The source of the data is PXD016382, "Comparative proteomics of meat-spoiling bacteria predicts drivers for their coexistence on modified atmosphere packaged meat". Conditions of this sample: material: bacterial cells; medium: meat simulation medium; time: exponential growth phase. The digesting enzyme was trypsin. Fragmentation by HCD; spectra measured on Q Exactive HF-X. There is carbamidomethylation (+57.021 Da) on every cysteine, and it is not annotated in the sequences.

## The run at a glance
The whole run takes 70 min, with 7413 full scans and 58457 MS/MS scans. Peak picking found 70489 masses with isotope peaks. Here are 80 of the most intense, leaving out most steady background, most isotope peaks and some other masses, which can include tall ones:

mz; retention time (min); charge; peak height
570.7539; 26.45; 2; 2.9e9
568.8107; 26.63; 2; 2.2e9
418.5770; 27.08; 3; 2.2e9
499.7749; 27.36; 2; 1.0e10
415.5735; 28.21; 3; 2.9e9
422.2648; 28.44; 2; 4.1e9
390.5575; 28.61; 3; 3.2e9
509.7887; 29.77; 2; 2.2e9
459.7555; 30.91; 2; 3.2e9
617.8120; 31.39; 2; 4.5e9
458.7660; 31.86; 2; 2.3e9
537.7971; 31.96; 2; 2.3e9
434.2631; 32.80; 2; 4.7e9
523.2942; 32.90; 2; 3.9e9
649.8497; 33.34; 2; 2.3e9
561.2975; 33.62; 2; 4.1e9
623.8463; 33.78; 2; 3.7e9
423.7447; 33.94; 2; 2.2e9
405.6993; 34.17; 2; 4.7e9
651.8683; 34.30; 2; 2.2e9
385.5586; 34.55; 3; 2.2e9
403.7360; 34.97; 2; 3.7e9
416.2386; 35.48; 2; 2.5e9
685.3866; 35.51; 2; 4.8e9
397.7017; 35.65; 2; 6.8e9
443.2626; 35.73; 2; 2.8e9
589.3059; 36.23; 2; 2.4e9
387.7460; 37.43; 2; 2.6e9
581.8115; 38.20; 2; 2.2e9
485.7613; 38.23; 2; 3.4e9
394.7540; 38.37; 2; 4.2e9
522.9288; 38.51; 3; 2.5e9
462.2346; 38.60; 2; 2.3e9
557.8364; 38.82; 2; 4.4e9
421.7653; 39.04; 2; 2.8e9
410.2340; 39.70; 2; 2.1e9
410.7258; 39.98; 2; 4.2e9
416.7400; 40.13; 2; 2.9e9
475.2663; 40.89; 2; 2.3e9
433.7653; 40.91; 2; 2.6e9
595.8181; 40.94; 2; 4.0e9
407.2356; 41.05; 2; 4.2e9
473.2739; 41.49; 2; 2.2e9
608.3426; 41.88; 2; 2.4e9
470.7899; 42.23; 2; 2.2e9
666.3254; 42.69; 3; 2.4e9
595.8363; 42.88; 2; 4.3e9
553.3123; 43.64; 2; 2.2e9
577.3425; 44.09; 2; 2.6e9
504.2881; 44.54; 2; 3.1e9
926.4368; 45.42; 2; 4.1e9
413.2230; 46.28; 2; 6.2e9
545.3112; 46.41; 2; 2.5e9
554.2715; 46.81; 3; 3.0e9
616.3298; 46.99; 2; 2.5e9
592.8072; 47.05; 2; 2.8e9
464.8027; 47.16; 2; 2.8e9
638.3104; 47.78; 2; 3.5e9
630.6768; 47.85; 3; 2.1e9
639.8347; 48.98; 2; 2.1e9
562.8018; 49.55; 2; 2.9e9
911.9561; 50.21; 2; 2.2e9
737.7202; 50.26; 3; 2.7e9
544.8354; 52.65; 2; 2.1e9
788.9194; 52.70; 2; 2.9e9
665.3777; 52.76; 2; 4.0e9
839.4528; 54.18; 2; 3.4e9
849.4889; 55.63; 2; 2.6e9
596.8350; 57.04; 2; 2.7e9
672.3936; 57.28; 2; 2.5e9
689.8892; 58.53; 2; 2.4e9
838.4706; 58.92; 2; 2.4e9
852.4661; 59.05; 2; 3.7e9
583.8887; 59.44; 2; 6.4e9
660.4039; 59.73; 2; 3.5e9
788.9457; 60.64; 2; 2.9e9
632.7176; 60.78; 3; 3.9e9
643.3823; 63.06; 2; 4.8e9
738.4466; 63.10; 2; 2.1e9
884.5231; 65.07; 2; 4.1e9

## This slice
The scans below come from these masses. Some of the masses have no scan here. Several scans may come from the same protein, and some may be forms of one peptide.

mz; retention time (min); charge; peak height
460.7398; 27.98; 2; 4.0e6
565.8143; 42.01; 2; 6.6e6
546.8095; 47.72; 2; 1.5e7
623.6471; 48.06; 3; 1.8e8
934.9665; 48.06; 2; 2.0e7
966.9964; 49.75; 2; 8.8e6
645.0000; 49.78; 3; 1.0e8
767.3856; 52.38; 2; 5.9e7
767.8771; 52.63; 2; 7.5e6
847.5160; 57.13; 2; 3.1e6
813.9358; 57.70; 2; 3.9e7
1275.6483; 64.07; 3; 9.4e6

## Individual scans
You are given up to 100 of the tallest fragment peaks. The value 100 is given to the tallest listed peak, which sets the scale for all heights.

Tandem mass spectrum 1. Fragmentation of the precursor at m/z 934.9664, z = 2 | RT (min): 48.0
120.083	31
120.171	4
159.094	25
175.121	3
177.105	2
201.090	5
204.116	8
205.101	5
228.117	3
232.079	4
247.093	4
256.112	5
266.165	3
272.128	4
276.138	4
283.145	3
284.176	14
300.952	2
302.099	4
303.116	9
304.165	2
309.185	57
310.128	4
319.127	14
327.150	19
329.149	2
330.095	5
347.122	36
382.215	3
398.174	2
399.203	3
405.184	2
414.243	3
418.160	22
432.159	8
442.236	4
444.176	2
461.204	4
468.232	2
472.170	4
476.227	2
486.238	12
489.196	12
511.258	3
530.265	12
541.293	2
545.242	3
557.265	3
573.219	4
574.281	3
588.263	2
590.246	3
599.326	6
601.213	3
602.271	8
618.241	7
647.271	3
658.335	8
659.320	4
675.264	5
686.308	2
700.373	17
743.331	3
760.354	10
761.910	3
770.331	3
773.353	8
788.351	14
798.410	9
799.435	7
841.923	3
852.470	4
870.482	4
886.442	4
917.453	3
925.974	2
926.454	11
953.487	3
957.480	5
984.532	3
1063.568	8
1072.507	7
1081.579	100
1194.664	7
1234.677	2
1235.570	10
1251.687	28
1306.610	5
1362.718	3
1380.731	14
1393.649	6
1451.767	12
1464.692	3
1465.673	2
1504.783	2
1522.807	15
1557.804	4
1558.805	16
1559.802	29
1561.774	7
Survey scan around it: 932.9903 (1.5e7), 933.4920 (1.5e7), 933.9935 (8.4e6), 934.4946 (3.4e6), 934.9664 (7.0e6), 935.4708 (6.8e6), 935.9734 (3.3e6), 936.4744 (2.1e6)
Peptide call: WCAAEGLPNAVTLSDHK [99%]
Protein: Thiol peroxidase (tpx, A0A291KH58)
Peak labels: 159.09 = imm W; 201.09 = internal AE; 232.08 = internal CA; 266.17 = y2-H2O+; 272.13 = internal AAE; 283.15 = internal PNA; 284.18 = y2+; 303.12 = internal CAA; 319.13 = a2+; 329.15 = internal AAEG; 347.12 = b2+; 382.22 = internal GLPN; 399.20 = y3+; 418.16 = b3+; 432.16 = internal CAAE; 461.20 = a4+; 486.24 = y4+; 489.20 = b4+; 541.29 = y10++; 590.25 = a5+; 599.33 = y5+; 618.24 = b5+; 647.27 = a6+; 675.26 = b6+; 700.37 = y6+; 760.35 = a7+; 761.91 = y15++; 788.35 = b7+; 799.44 = y7+; 841.92 = y16++; 852.47 = y8-H2O+; 870.48 = y8+; 926.45 = prec-NH3++; 984.53 = y9+; 1063.57 = y10-H2O+; 1081.58 = y10+; 1194.66 = y11+; 1251.69 = y12+; 1362.72 = y13-H2O+; 1380.73 = y13+; 1451.77 = y14+; 1522.81 = y15+
Another precursor seems to contribute: GFAEASAYDAIDGAPEER (2+), giving 175.12 = y1+; 205.10 = b2+; 276.14 = b3+; 304.17 = y2+; 405.18 = b4+; 530.27 = y4+; 773.35 = y7+; 886.44 = y8+; 957.48 = y9+; 1072.51 = y10+; 1235.57 = y11+; 1306.61 = y12+; 1393.65 = y13+

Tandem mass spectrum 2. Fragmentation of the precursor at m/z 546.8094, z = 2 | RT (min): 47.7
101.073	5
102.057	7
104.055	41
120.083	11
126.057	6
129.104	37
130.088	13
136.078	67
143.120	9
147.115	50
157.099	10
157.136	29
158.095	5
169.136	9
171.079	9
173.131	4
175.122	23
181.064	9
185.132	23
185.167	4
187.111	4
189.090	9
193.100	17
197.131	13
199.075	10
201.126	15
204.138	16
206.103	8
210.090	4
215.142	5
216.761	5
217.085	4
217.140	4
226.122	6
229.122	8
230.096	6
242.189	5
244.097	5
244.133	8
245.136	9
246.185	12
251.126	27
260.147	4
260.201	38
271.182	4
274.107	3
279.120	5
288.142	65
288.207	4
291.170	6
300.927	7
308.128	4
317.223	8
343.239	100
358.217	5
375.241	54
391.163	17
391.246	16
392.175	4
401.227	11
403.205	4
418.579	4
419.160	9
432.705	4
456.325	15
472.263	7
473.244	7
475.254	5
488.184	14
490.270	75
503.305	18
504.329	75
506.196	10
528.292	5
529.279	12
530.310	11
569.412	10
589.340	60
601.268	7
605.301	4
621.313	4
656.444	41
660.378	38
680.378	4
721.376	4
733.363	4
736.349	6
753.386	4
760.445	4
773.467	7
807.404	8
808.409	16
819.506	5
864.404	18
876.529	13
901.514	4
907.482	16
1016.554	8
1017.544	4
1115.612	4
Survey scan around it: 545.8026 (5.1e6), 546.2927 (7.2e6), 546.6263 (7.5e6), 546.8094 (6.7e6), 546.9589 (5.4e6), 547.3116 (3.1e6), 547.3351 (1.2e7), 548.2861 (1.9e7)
Peptide call: ESGYSLIPVK [99%]
Protein: SsrA-binding protein (smpB, A0A1D2LX10)
Peak labels: 102.06 = a1+; 129.10 = y1-H2O+; 130.09 = y1-NH3+; 136.08 = imm Y; 147.12 = y1+; 189.09 = a2+; 199.08 = b2-H2O+; 217.09 = b2+; 246.19 = y2+; 274.11 = b3+; 308.13 = internal SGY; 343.24 = y3+; 419.16 = b4-H2O+; 456.33 = y4+; 506.20 = b5-H2O+; 569.41 = y5+; 656.44 = y6+; 819.51 = y7+; 876.53 = y8+

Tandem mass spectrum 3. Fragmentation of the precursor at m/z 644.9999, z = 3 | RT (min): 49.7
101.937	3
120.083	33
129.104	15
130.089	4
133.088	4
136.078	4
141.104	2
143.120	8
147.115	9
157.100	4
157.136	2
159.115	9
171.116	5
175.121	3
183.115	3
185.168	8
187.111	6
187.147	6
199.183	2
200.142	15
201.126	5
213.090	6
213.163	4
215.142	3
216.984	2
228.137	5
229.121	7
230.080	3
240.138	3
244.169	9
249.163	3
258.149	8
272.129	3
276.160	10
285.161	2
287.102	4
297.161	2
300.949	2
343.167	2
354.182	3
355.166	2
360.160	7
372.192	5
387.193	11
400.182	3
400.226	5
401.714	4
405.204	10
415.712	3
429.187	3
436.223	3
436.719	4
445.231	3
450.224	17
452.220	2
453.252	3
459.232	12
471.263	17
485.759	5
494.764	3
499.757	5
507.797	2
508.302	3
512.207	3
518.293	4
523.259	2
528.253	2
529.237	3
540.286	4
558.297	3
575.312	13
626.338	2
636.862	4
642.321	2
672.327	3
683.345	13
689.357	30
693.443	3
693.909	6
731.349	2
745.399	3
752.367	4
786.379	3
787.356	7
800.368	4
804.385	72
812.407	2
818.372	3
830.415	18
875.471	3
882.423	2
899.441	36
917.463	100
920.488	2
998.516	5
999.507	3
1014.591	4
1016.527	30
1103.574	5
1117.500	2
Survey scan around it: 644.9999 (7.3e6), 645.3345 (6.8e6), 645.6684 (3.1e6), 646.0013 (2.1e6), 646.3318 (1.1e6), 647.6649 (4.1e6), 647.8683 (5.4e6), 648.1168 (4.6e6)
Peptide call: VGDKAPDFSVLDNGLEEK [99%]
Protein: Thiol peroxidase (tpx, A0A291KH58)
Peak labels: 120.08 = imm F; 129.10 = a2+; 130.09 = y1-NH3+; 143.12 = internal GL-CO; 147.12 = y1+; 157.10 = b2+; 159.12 = internal SV-CO; 171.12 = internal GL; 185.17 = internal VL-CO; 187.11 = internal SV; 200.14 = internal KA; 201.13 = internal LD-CO; 213.09 = internal PD; 213.16 = internal VL; 229.12 = internal LD; 230.08 = internal DN; 258.15 = y2-H2O+; 272.13 = b3+; 276.16 = y2+; 285.16 = internal NGL; 287.10 = internal DNG; 343.17 = internal LDN; 360.16 = internal PDF; 372.19 = internal GDKA; 387.19 = y3-H2O+; 400.23 = b4+; 405.20 = y3+; 415.71 = b8++; 450.22 = b9-H2O++; 453.25 = b5-H2O+; 459.23 = b9++; 471.26 = b5+; 499.76 = b10-H2O++; 518.29 = y4+; 575.31 = y5+; 672.33 = y6-NH3+; 683.35 = b7+; 689.36 = y6+; 786.38 = y7-H2O+; 787.36 = y7-NH3+; 804.39 = y7+; 812.41 = b8-H2O+; 830.42 = b8+; 899.44 = b9-H2O+; 917.46 = y8+; 998.52 = b10-H2O+; 999.51 = y9-NH3+; 1016.53 = b10+; 1103.57 = y10+

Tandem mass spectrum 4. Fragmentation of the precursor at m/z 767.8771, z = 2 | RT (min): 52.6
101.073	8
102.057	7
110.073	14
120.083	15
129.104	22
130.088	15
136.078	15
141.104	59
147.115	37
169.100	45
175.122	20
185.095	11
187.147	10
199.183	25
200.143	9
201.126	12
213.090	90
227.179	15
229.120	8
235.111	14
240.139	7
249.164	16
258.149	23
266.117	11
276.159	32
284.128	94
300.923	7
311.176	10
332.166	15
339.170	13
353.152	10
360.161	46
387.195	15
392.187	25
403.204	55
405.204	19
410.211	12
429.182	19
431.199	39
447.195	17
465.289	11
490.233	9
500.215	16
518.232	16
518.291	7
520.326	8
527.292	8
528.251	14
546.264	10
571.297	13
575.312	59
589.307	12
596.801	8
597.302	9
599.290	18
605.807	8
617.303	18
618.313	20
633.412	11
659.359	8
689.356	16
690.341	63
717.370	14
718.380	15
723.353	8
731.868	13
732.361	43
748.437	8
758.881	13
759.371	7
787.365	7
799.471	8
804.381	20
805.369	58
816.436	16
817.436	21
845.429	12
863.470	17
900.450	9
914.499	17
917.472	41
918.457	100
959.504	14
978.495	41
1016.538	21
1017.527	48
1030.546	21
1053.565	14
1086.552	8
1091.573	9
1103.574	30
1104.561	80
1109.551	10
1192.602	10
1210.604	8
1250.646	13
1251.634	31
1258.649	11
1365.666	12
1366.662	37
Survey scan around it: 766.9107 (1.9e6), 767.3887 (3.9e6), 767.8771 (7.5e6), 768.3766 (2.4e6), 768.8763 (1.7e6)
Relative to scan 3, the neutral mass is about 398.24 Da lighter. The peaks in common include scan 3's y1+, y2+, y3+, y4+ and y5+.
Peptide call: APDFSVLDN[Deamidated]GLEEK [99%]
Protein: Thiol peroxidase (tpx, A0A291KH58)
Peak labels: 102.06 = imm E; 120.08 = imm F; 129.10 = y1-H2O+; 130.09 = y1-NH3+; 141.10 = a2+; 147.12 = y1+; 169.10 = b2+; 185.10 = internal PD-CO; 201.13 = internal LD-CO; 213.09 = internal PD; 229.12 = internal LD; 235.11 = internal FS; 258.15 = y2-H2O+; 266.12 = b3-H2O+; 276.16 = y2+; 284.13 = b3+; 360.16 = internal PDF; 387.20 = y3-H2O+; 403.20 = a4+; 405.20 = y3+; 431.20 = b4+; 447.20 = internal PDFS; 490.23 = a5+; 518.23 = b5+; 518.29 = y4+; 546.26 = internal PDFSV; 575.31 = y5+; 589.31 = a6+; 599.29 = b6-H2O+; 617.30 = b6+; 690.34 = y6+; 723.35 = y13-H2O++; 732.36 = y13++; 758.88 = prec-H2O++; 759.37 = prec-NH3++; 787.37 = y7-H2O+; 805.37 = y7+; 900.45 = y8-H2O+; 918.46 = y8+; 1017.53 = y9+; 1086.55 = y10-H2O+; 1104.56 = y10+; 1251.63 = y11+; 1366.66 = y12+

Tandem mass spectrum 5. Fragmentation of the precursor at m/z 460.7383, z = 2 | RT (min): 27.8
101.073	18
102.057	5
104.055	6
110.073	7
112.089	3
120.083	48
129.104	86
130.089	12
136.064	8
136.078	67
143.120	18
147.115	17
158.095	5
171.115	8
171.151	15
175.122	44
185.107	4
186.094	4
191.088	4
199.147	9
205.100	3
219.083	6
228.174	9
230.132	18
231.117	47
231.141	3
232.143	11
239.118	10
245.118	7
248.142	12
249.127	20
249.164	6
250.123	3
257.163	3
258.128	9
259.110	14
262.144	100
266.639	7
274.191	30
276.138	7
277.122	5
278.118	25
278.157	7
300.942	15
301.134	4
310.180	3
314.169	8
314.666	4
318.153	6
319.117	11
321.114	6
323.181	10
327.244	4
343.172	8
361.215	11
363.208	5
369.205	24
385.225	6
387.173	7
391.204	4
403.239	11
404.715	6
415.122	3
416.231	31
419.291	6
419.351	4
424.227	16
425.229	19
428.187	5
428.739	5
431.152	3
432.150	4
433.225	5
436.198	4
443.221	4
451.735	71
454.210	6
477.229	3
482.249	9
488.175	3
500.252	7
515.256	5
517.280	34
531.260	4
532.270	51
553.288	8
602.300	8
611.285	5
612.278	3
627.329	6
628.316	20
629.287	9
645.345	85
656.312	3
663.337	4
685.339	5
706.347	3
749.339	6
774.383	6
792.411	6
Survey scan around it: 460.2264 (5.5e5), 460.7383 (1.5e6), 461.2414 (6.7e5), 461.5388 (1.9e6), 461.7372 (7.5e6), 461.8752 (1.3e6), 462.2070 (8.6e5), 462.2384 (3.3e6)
Peptide call: not identified

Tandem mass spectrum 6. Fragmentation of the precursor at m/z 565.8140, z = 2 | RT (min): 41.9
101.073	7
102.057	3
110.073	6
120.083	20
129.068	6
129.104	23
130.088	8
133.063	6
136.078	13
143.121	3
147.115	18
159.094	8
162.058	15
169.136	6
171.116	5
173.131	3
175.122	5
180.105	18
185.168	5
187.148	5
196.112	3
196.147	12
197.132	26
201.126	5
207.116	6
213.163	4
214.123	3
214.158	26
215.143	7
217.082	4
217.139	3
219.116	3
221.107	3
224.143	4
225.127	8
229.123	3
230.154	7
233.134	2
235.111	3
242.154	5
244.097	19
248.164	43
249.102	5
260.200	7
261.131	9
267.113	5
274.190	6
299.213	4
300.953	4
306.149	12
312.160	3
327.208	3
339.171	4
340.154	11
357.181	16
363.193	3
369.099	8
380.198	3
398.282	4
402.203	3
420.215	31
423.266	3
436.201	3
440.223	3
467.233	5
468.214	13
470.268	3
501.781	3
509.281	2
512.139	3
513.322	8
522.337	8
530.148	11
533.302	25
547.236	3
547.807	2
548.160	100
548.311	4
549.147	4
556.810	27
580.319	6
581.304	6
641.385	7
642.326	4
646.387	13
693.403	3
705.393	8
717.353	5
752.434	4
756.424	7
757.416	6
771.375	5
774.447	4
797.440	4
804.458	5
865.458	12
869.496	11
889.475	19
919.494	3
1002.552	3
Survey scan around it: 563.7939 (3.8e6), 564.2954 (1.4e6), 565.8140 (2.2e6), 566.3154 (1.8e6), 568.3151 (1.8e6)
Peptide call: QIDQLIGDTK [99%]
Protein: SsrA-binding protein (smpB, A0A1D2LX10)
Peak labels: 101.07 = a1+; 129.10 = y1-H2O+; 130.09 = y1-NH3+; 147.12 = y1+; 214.16 = a2+; 224.14 = b2-H2O+; 225.13 = b2-NH3+; 230.15 = y2-H2O+; 242.15 = b2+; 248.16 = y2+; 339.17 = b3-H2O+; 340.15 = b3-NH3+; 357.18 = b3+; 363.19 = y3+; 402.20 = y4-H2O+; 420.22 = y4+; 467.23 = b4-H2O+; 468.21 = b4-NH3+; 470.27 = internal IDQL; 501.78 = y9++; 533.30 = y5+; 556.81 = prec-H2O++; 580.32 = b5-H2O+; 581.30 = b5-NH3+; 646.39 = y6+; 693.40 = b6-H2O+; 757.42 = y7-NH3+; 774.45 = y7+; 865.46 = b8-H2O+; 889.48 = y8+

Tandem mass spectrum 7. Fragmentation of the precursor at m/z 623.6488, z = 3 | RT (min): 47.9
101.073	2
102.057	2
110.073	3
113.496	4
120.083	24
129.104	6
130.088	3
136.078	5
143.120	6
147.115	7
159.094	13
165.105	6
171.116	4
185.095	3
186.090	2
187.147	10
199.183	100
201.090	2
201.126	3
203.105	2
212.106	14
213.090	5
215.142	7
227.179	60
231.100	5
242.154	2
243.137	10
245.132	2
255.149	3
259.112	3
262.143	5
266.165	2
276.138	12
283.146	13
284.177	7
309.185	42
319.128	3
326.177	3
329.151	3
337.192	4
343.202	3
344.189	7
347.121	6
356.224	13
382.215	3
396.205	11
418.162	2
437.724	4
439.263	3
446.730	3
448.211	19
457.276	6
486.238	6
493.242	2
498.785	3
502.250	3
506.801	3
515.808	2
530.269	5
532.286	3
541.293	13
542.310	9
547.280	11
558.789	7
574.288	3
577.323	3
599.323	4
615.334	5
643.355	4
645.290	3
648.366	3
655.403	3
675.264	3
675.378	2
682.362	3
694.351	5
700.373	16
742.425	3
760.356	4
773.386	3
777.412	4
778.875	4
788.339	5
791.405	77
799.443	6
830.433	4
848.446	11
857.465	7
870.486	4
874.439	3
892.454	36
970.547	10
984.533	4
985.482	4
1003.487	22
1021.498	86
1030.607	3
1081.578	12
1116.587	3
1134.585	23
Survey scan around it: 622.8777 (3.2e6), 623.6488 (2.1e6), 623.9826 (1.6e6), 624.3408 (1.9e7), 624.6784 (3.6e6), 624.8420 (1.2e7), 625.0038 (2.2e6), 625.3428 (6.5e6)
The same neutral mass as scan 1, in a different charge state and at about the same time. Shared peaks include scan 1's y4+, y5+, y6+, y7+, y8+, y9+, y10+ and y10++.
Peptide call: WCAAEGLPNAVTLSDHK [90%]
Protein: Thiol peroxidase (tpx, A0A291KH58)
Peak labels: 102.06 = imm E; 110.07 = imm H; 129.10 = y1-H2O+; 130.09 = y1-NH3+; 147.12 = y1+; 159.09 = imm W; 266.17 = y2-H2O+; 284.18 = y2+; 319.13 = a2+; 347.12 = b2+; 418.16 = b3+; 486.24 = y4+; 532.29 = y10-H2O++; 541.29 = y10++; 599.32 = y5+; 675.26 = b6+; 682.36 = y6-H2O+; 700.37 = y6+; 799.44 = y7+; 870.49 = y8+; 984.53 = y9+; 1081.58 = y10+

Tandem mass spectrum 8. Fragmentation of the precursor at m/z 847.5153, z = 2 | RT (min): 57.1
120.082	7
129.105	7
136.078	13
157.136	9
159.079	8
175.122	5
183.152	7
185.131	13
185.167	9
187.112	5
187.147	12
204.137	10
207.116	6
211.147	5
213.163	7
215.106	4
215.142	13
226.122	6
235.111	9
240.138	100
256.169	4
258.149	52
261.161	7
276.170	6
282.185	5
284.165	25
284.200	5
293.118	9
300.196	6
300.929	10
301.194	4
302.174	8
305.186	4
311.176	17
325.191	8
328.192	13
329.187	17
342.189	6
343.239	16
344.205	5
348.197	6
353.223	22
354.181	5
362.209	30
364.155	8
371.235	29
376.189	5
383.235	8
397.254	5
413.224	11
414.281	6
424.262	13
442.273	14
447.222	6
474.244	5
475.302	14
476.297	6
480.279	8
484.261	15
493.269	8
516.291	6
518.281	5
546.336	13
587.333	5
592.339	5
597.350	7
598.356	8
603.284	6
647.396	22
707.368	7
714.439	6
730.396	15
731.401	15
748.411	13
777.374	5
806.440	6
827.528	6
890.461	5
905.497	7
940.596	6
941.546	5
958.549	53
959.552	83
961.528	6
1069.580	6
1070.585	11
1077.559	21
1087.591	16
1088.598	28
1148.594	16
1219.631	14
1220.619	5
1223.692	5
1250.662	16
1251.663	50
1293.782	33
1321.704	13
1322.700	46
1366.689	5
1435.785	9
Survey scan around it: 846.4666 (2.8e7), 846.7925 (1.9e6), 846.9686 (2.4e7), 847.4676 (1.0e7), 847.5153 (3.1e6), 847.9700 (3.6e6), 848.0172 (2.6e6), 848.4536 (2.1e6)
Peptide call: TISVPQQLLAQQLVR [90%]
Protein: Putative HTH-type transcriptional regulator (BTBSAS_50115, A0A2X0S591)
Peak labels: 175.12 = y1+; 187.15 = a2+; 215.14 = b2+; 284.17 = b3-H2O+; 302.17 = b3+; 383.24 = b4-H2O+; 647.40 = y11++; 714.44 = y6+; 827.53 = y7+; 940.60 = y8+; 1293.78 = y11+

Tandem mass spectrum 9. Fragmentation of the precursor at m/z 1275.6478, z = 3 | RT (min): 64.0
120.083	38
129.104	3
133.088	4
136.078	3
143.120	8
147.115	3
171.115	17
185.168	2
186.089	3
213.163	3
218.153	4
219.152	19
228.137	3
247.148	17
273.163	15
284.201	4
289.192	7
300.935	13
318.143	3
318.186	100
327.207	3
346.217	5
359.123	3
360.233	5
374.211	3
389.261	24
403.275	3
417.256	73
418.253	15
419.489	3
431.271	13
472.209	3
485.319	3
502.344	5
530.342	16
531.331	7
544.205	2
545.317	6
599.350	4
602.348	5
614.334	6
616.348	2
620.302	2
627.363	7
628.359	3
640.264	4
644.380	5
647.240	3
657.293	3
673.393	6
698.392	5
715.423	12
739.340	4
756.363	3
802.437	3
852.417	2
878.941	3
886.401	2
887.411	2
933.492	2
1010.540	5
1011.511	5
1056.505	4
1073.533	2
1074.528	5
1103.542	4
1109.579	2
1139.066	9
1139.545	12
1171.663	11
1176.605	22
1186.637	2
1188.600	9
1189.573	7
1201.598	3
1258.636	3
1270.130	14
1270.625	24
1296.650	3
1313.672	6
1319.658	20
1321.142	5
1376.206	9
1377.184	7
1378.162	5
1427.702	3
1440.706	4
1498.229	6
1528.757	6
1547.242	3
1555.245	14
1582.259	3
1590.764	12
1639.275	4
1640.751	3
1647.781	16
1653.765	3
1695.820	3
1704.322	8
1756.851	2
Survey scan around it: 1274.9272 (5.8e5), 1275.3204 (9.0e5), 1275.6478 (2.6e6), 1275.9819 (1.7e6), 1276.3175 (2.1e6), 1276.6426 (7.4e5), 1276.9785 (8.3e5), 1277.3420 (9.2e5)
Peptide call: AVFVINANDEIVYVEYLDEVTNHPNYEAAIEAAK selected as M+1 [99%]
Protein: Thiol peroxidase (tpx, A0A291KH58)
Peak labels: 120.08 = imm F; 129.10 = y1-H2O+; 136.08 = imm Y; 143.12 = a2+; 147.12 = y1+; 171.12 = b2+; 185.17 = internal VI-CO; 186.09 = internal NA; 213.16 = internal VI; 218.15 = y2+; 219.15 = internal VF-CO; 228.14 = internal IN; 247.15 = internal VF; 289.19 = y3+; 318.19 = b3+; 327.21 = internal VIN; 346.22 = internal VFV; 359.12 = internal NDE; 360.23 = internal FVI; 389.26 = a4+; 417.26 = b4+; 472.21 = internal NDEI; 502.34 = a5+; 530.34 = b5+; 602.35 = y6+; 627.36 = b6-NH3+; 644.38 = b6+; 673.39 = y7+; 698.39 = b7-NH3+; 715.42 = b7+; 756.36 = y14-NH3++; 802.44 = y8+; 878.94 = y16++; 1056.51 = b10-NH3+; 1073.53 = b10+; 1074.53 = y19++; 1139.07 = y20++; 1176.61 = y11+; 1186.64 = b11+; 1188.60 = y21++; 1270.13 = y22++; 1270.63 = y22++ M+1; 1296.65 = y12-NH3+; 1313.67 = y12+; 1319.66 = y23++; 1376.21 = y24++; 1427.70 = y13+; 1440.71 = y25++; 1498.23 = y26++; 1528.76 = y14+; 1555.25 = y27++; 1582.26 = y28-NH3++; 1590.76 = y28++; 1639.28 = y29-NH3++; 1647.78 = y29++; 1695.82 = y30-NH3++; 1704.32 = y30++; 1756.85 = y16+

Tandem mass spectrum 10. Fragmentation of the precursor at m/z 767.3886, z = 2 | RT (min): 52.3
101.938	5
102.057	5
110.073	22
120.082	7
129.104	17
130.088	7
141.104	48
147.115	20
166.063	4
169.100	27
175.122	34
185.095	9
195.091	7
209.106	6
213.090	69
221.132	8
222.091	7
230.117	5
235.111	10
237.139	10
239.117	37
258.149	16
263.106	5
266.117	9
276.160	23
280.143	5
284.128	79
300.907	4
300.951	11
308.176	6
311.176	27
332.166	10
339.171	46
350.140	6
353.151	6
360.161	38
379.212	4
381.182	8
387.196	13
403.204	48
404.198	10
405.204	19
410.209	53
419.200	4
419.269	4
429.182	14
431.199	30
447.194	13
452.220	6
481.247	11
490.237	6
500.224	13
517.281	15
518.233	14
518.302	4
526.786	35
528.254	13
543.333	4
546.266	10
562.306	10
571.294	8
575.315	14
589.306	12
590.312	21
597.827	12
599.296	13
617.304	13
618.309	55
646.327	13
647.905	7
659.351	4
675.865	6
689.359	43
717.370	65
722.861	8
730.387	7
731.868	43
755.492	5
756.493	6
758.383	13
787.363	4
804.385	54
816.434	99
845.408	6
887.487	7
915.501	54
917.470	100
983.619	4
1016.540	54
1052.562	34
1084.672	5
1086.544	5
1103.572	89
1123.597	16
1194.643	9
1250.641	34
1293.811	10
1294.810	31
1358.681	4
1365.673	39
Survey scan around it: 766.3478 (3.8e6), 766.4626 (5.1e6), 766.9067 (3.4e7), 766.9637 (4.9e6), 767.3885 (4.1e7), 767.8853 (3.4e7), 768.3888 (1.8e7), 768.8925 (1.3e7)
Relative to scan 4, the neutral mass is about 0.98 Da lighter. Recurring here: scan 4's b3+, b4+, b5+, b6+, y1+, y2+, y3+ and y5+. Shifted by that mass: that scan's y6+ to 689.36, y7+ to 804.39, y8+ to 917.47, y9+ to 1016.54, y10+ to 1103.57.
Peptide call: APDFSVLDNGLEEK [99%]
Protein: Thiol peroxidase (tpx, A0A291KH58)
Peak labels: 102.06 = imm E; 120.08 = imm F; 129.10 = y1-H2O+; 130.09 = y1-NH3+; 141.10 = a2+; 147.12 = y1+; 169.10 = b2+; 185.10 = internal PD-CO; 213.09 = internal PD; 235.11 = internal FS; 258.15 = y2-H2O+; 263.11 = internal DF; 266.12 = b3-H2O+; 276.16 = y2+; 284.13 = b3+; 350.14 = internal DFS; 360.16 = internal PDF; 387.20 = y3-H2O+; 403.20 = a4+; 405.20 = y3+; 431.20 = b4+; 447.19 = internal PDFS; 490.24 = a5+; 500.22 = b5-H2O+; 518.23 = b5+; 546.27 = internal PDFSV; 575.32 = y5+; 589.31 = a6+; 599.30 = b6-H2O+; 617.30 = b6+; 659.35 = internal PDFSVL; 689.36 = y6+; 722.86 = y13-H2O++; 730.39 = b7+; 731.87 = y13++; 758.38 = prec-H2O++; 787.36 = y7-NH3+; 804.39 = y7+; 917.47 = y8+; 1016.54 = y9+; 1086.54 = y10-NH3+; 1103.57 = y10+; 1250.64 = y11+; 1365.67 = y12+

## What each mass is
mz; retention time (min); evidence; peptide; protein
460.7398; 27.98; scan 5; unlabelled; -
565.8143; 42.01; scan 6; QIDQLIGDTK; smpB
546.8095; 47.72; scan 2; ESGYSLIPVK; smpB
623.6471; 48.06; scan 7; WCAAEGLPNAVTLSDHK; tpx
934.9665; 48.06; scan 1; WCAAEGLPNAVTLSDHK; tpx
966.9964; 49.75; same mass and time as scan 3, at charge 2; VGDKAPDFSVLDNGLEEK; tpx
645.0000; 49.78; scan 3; VGDKAPDFSVLDNGLEEK; tpx
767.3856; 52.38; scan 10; APDFSVLDNGLEEK; tpx
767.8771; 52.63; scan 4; APDFSVLDN[Deamidated]GLEEK; tpx
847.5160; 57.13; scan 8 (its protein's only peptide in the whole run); TISVPQQLLAQQLVR; Putative HTH-type transcriptional regulator (A0A2X0S591) (rests on one peptide)
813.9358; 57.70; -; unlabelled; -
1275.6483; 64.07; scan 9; AVFVINANDEIVYVEYLDEVTNHPNYEAAIEAAK selected as M+1; tpx

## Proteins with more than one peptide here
- Scans 1, 3, 4, 7, 9 and 10: 4 peptides of Thiol peroxidase (tpx, A0A291KH58). These scans cover residues 21-38, 94-110 and 131-164 of its 166 residues.
- Scans 2 and 6: 2 peptides of SsrA-binding protein (smpB, A0A1D2LX10). These scans cover residues 90-109 of its 155 residues.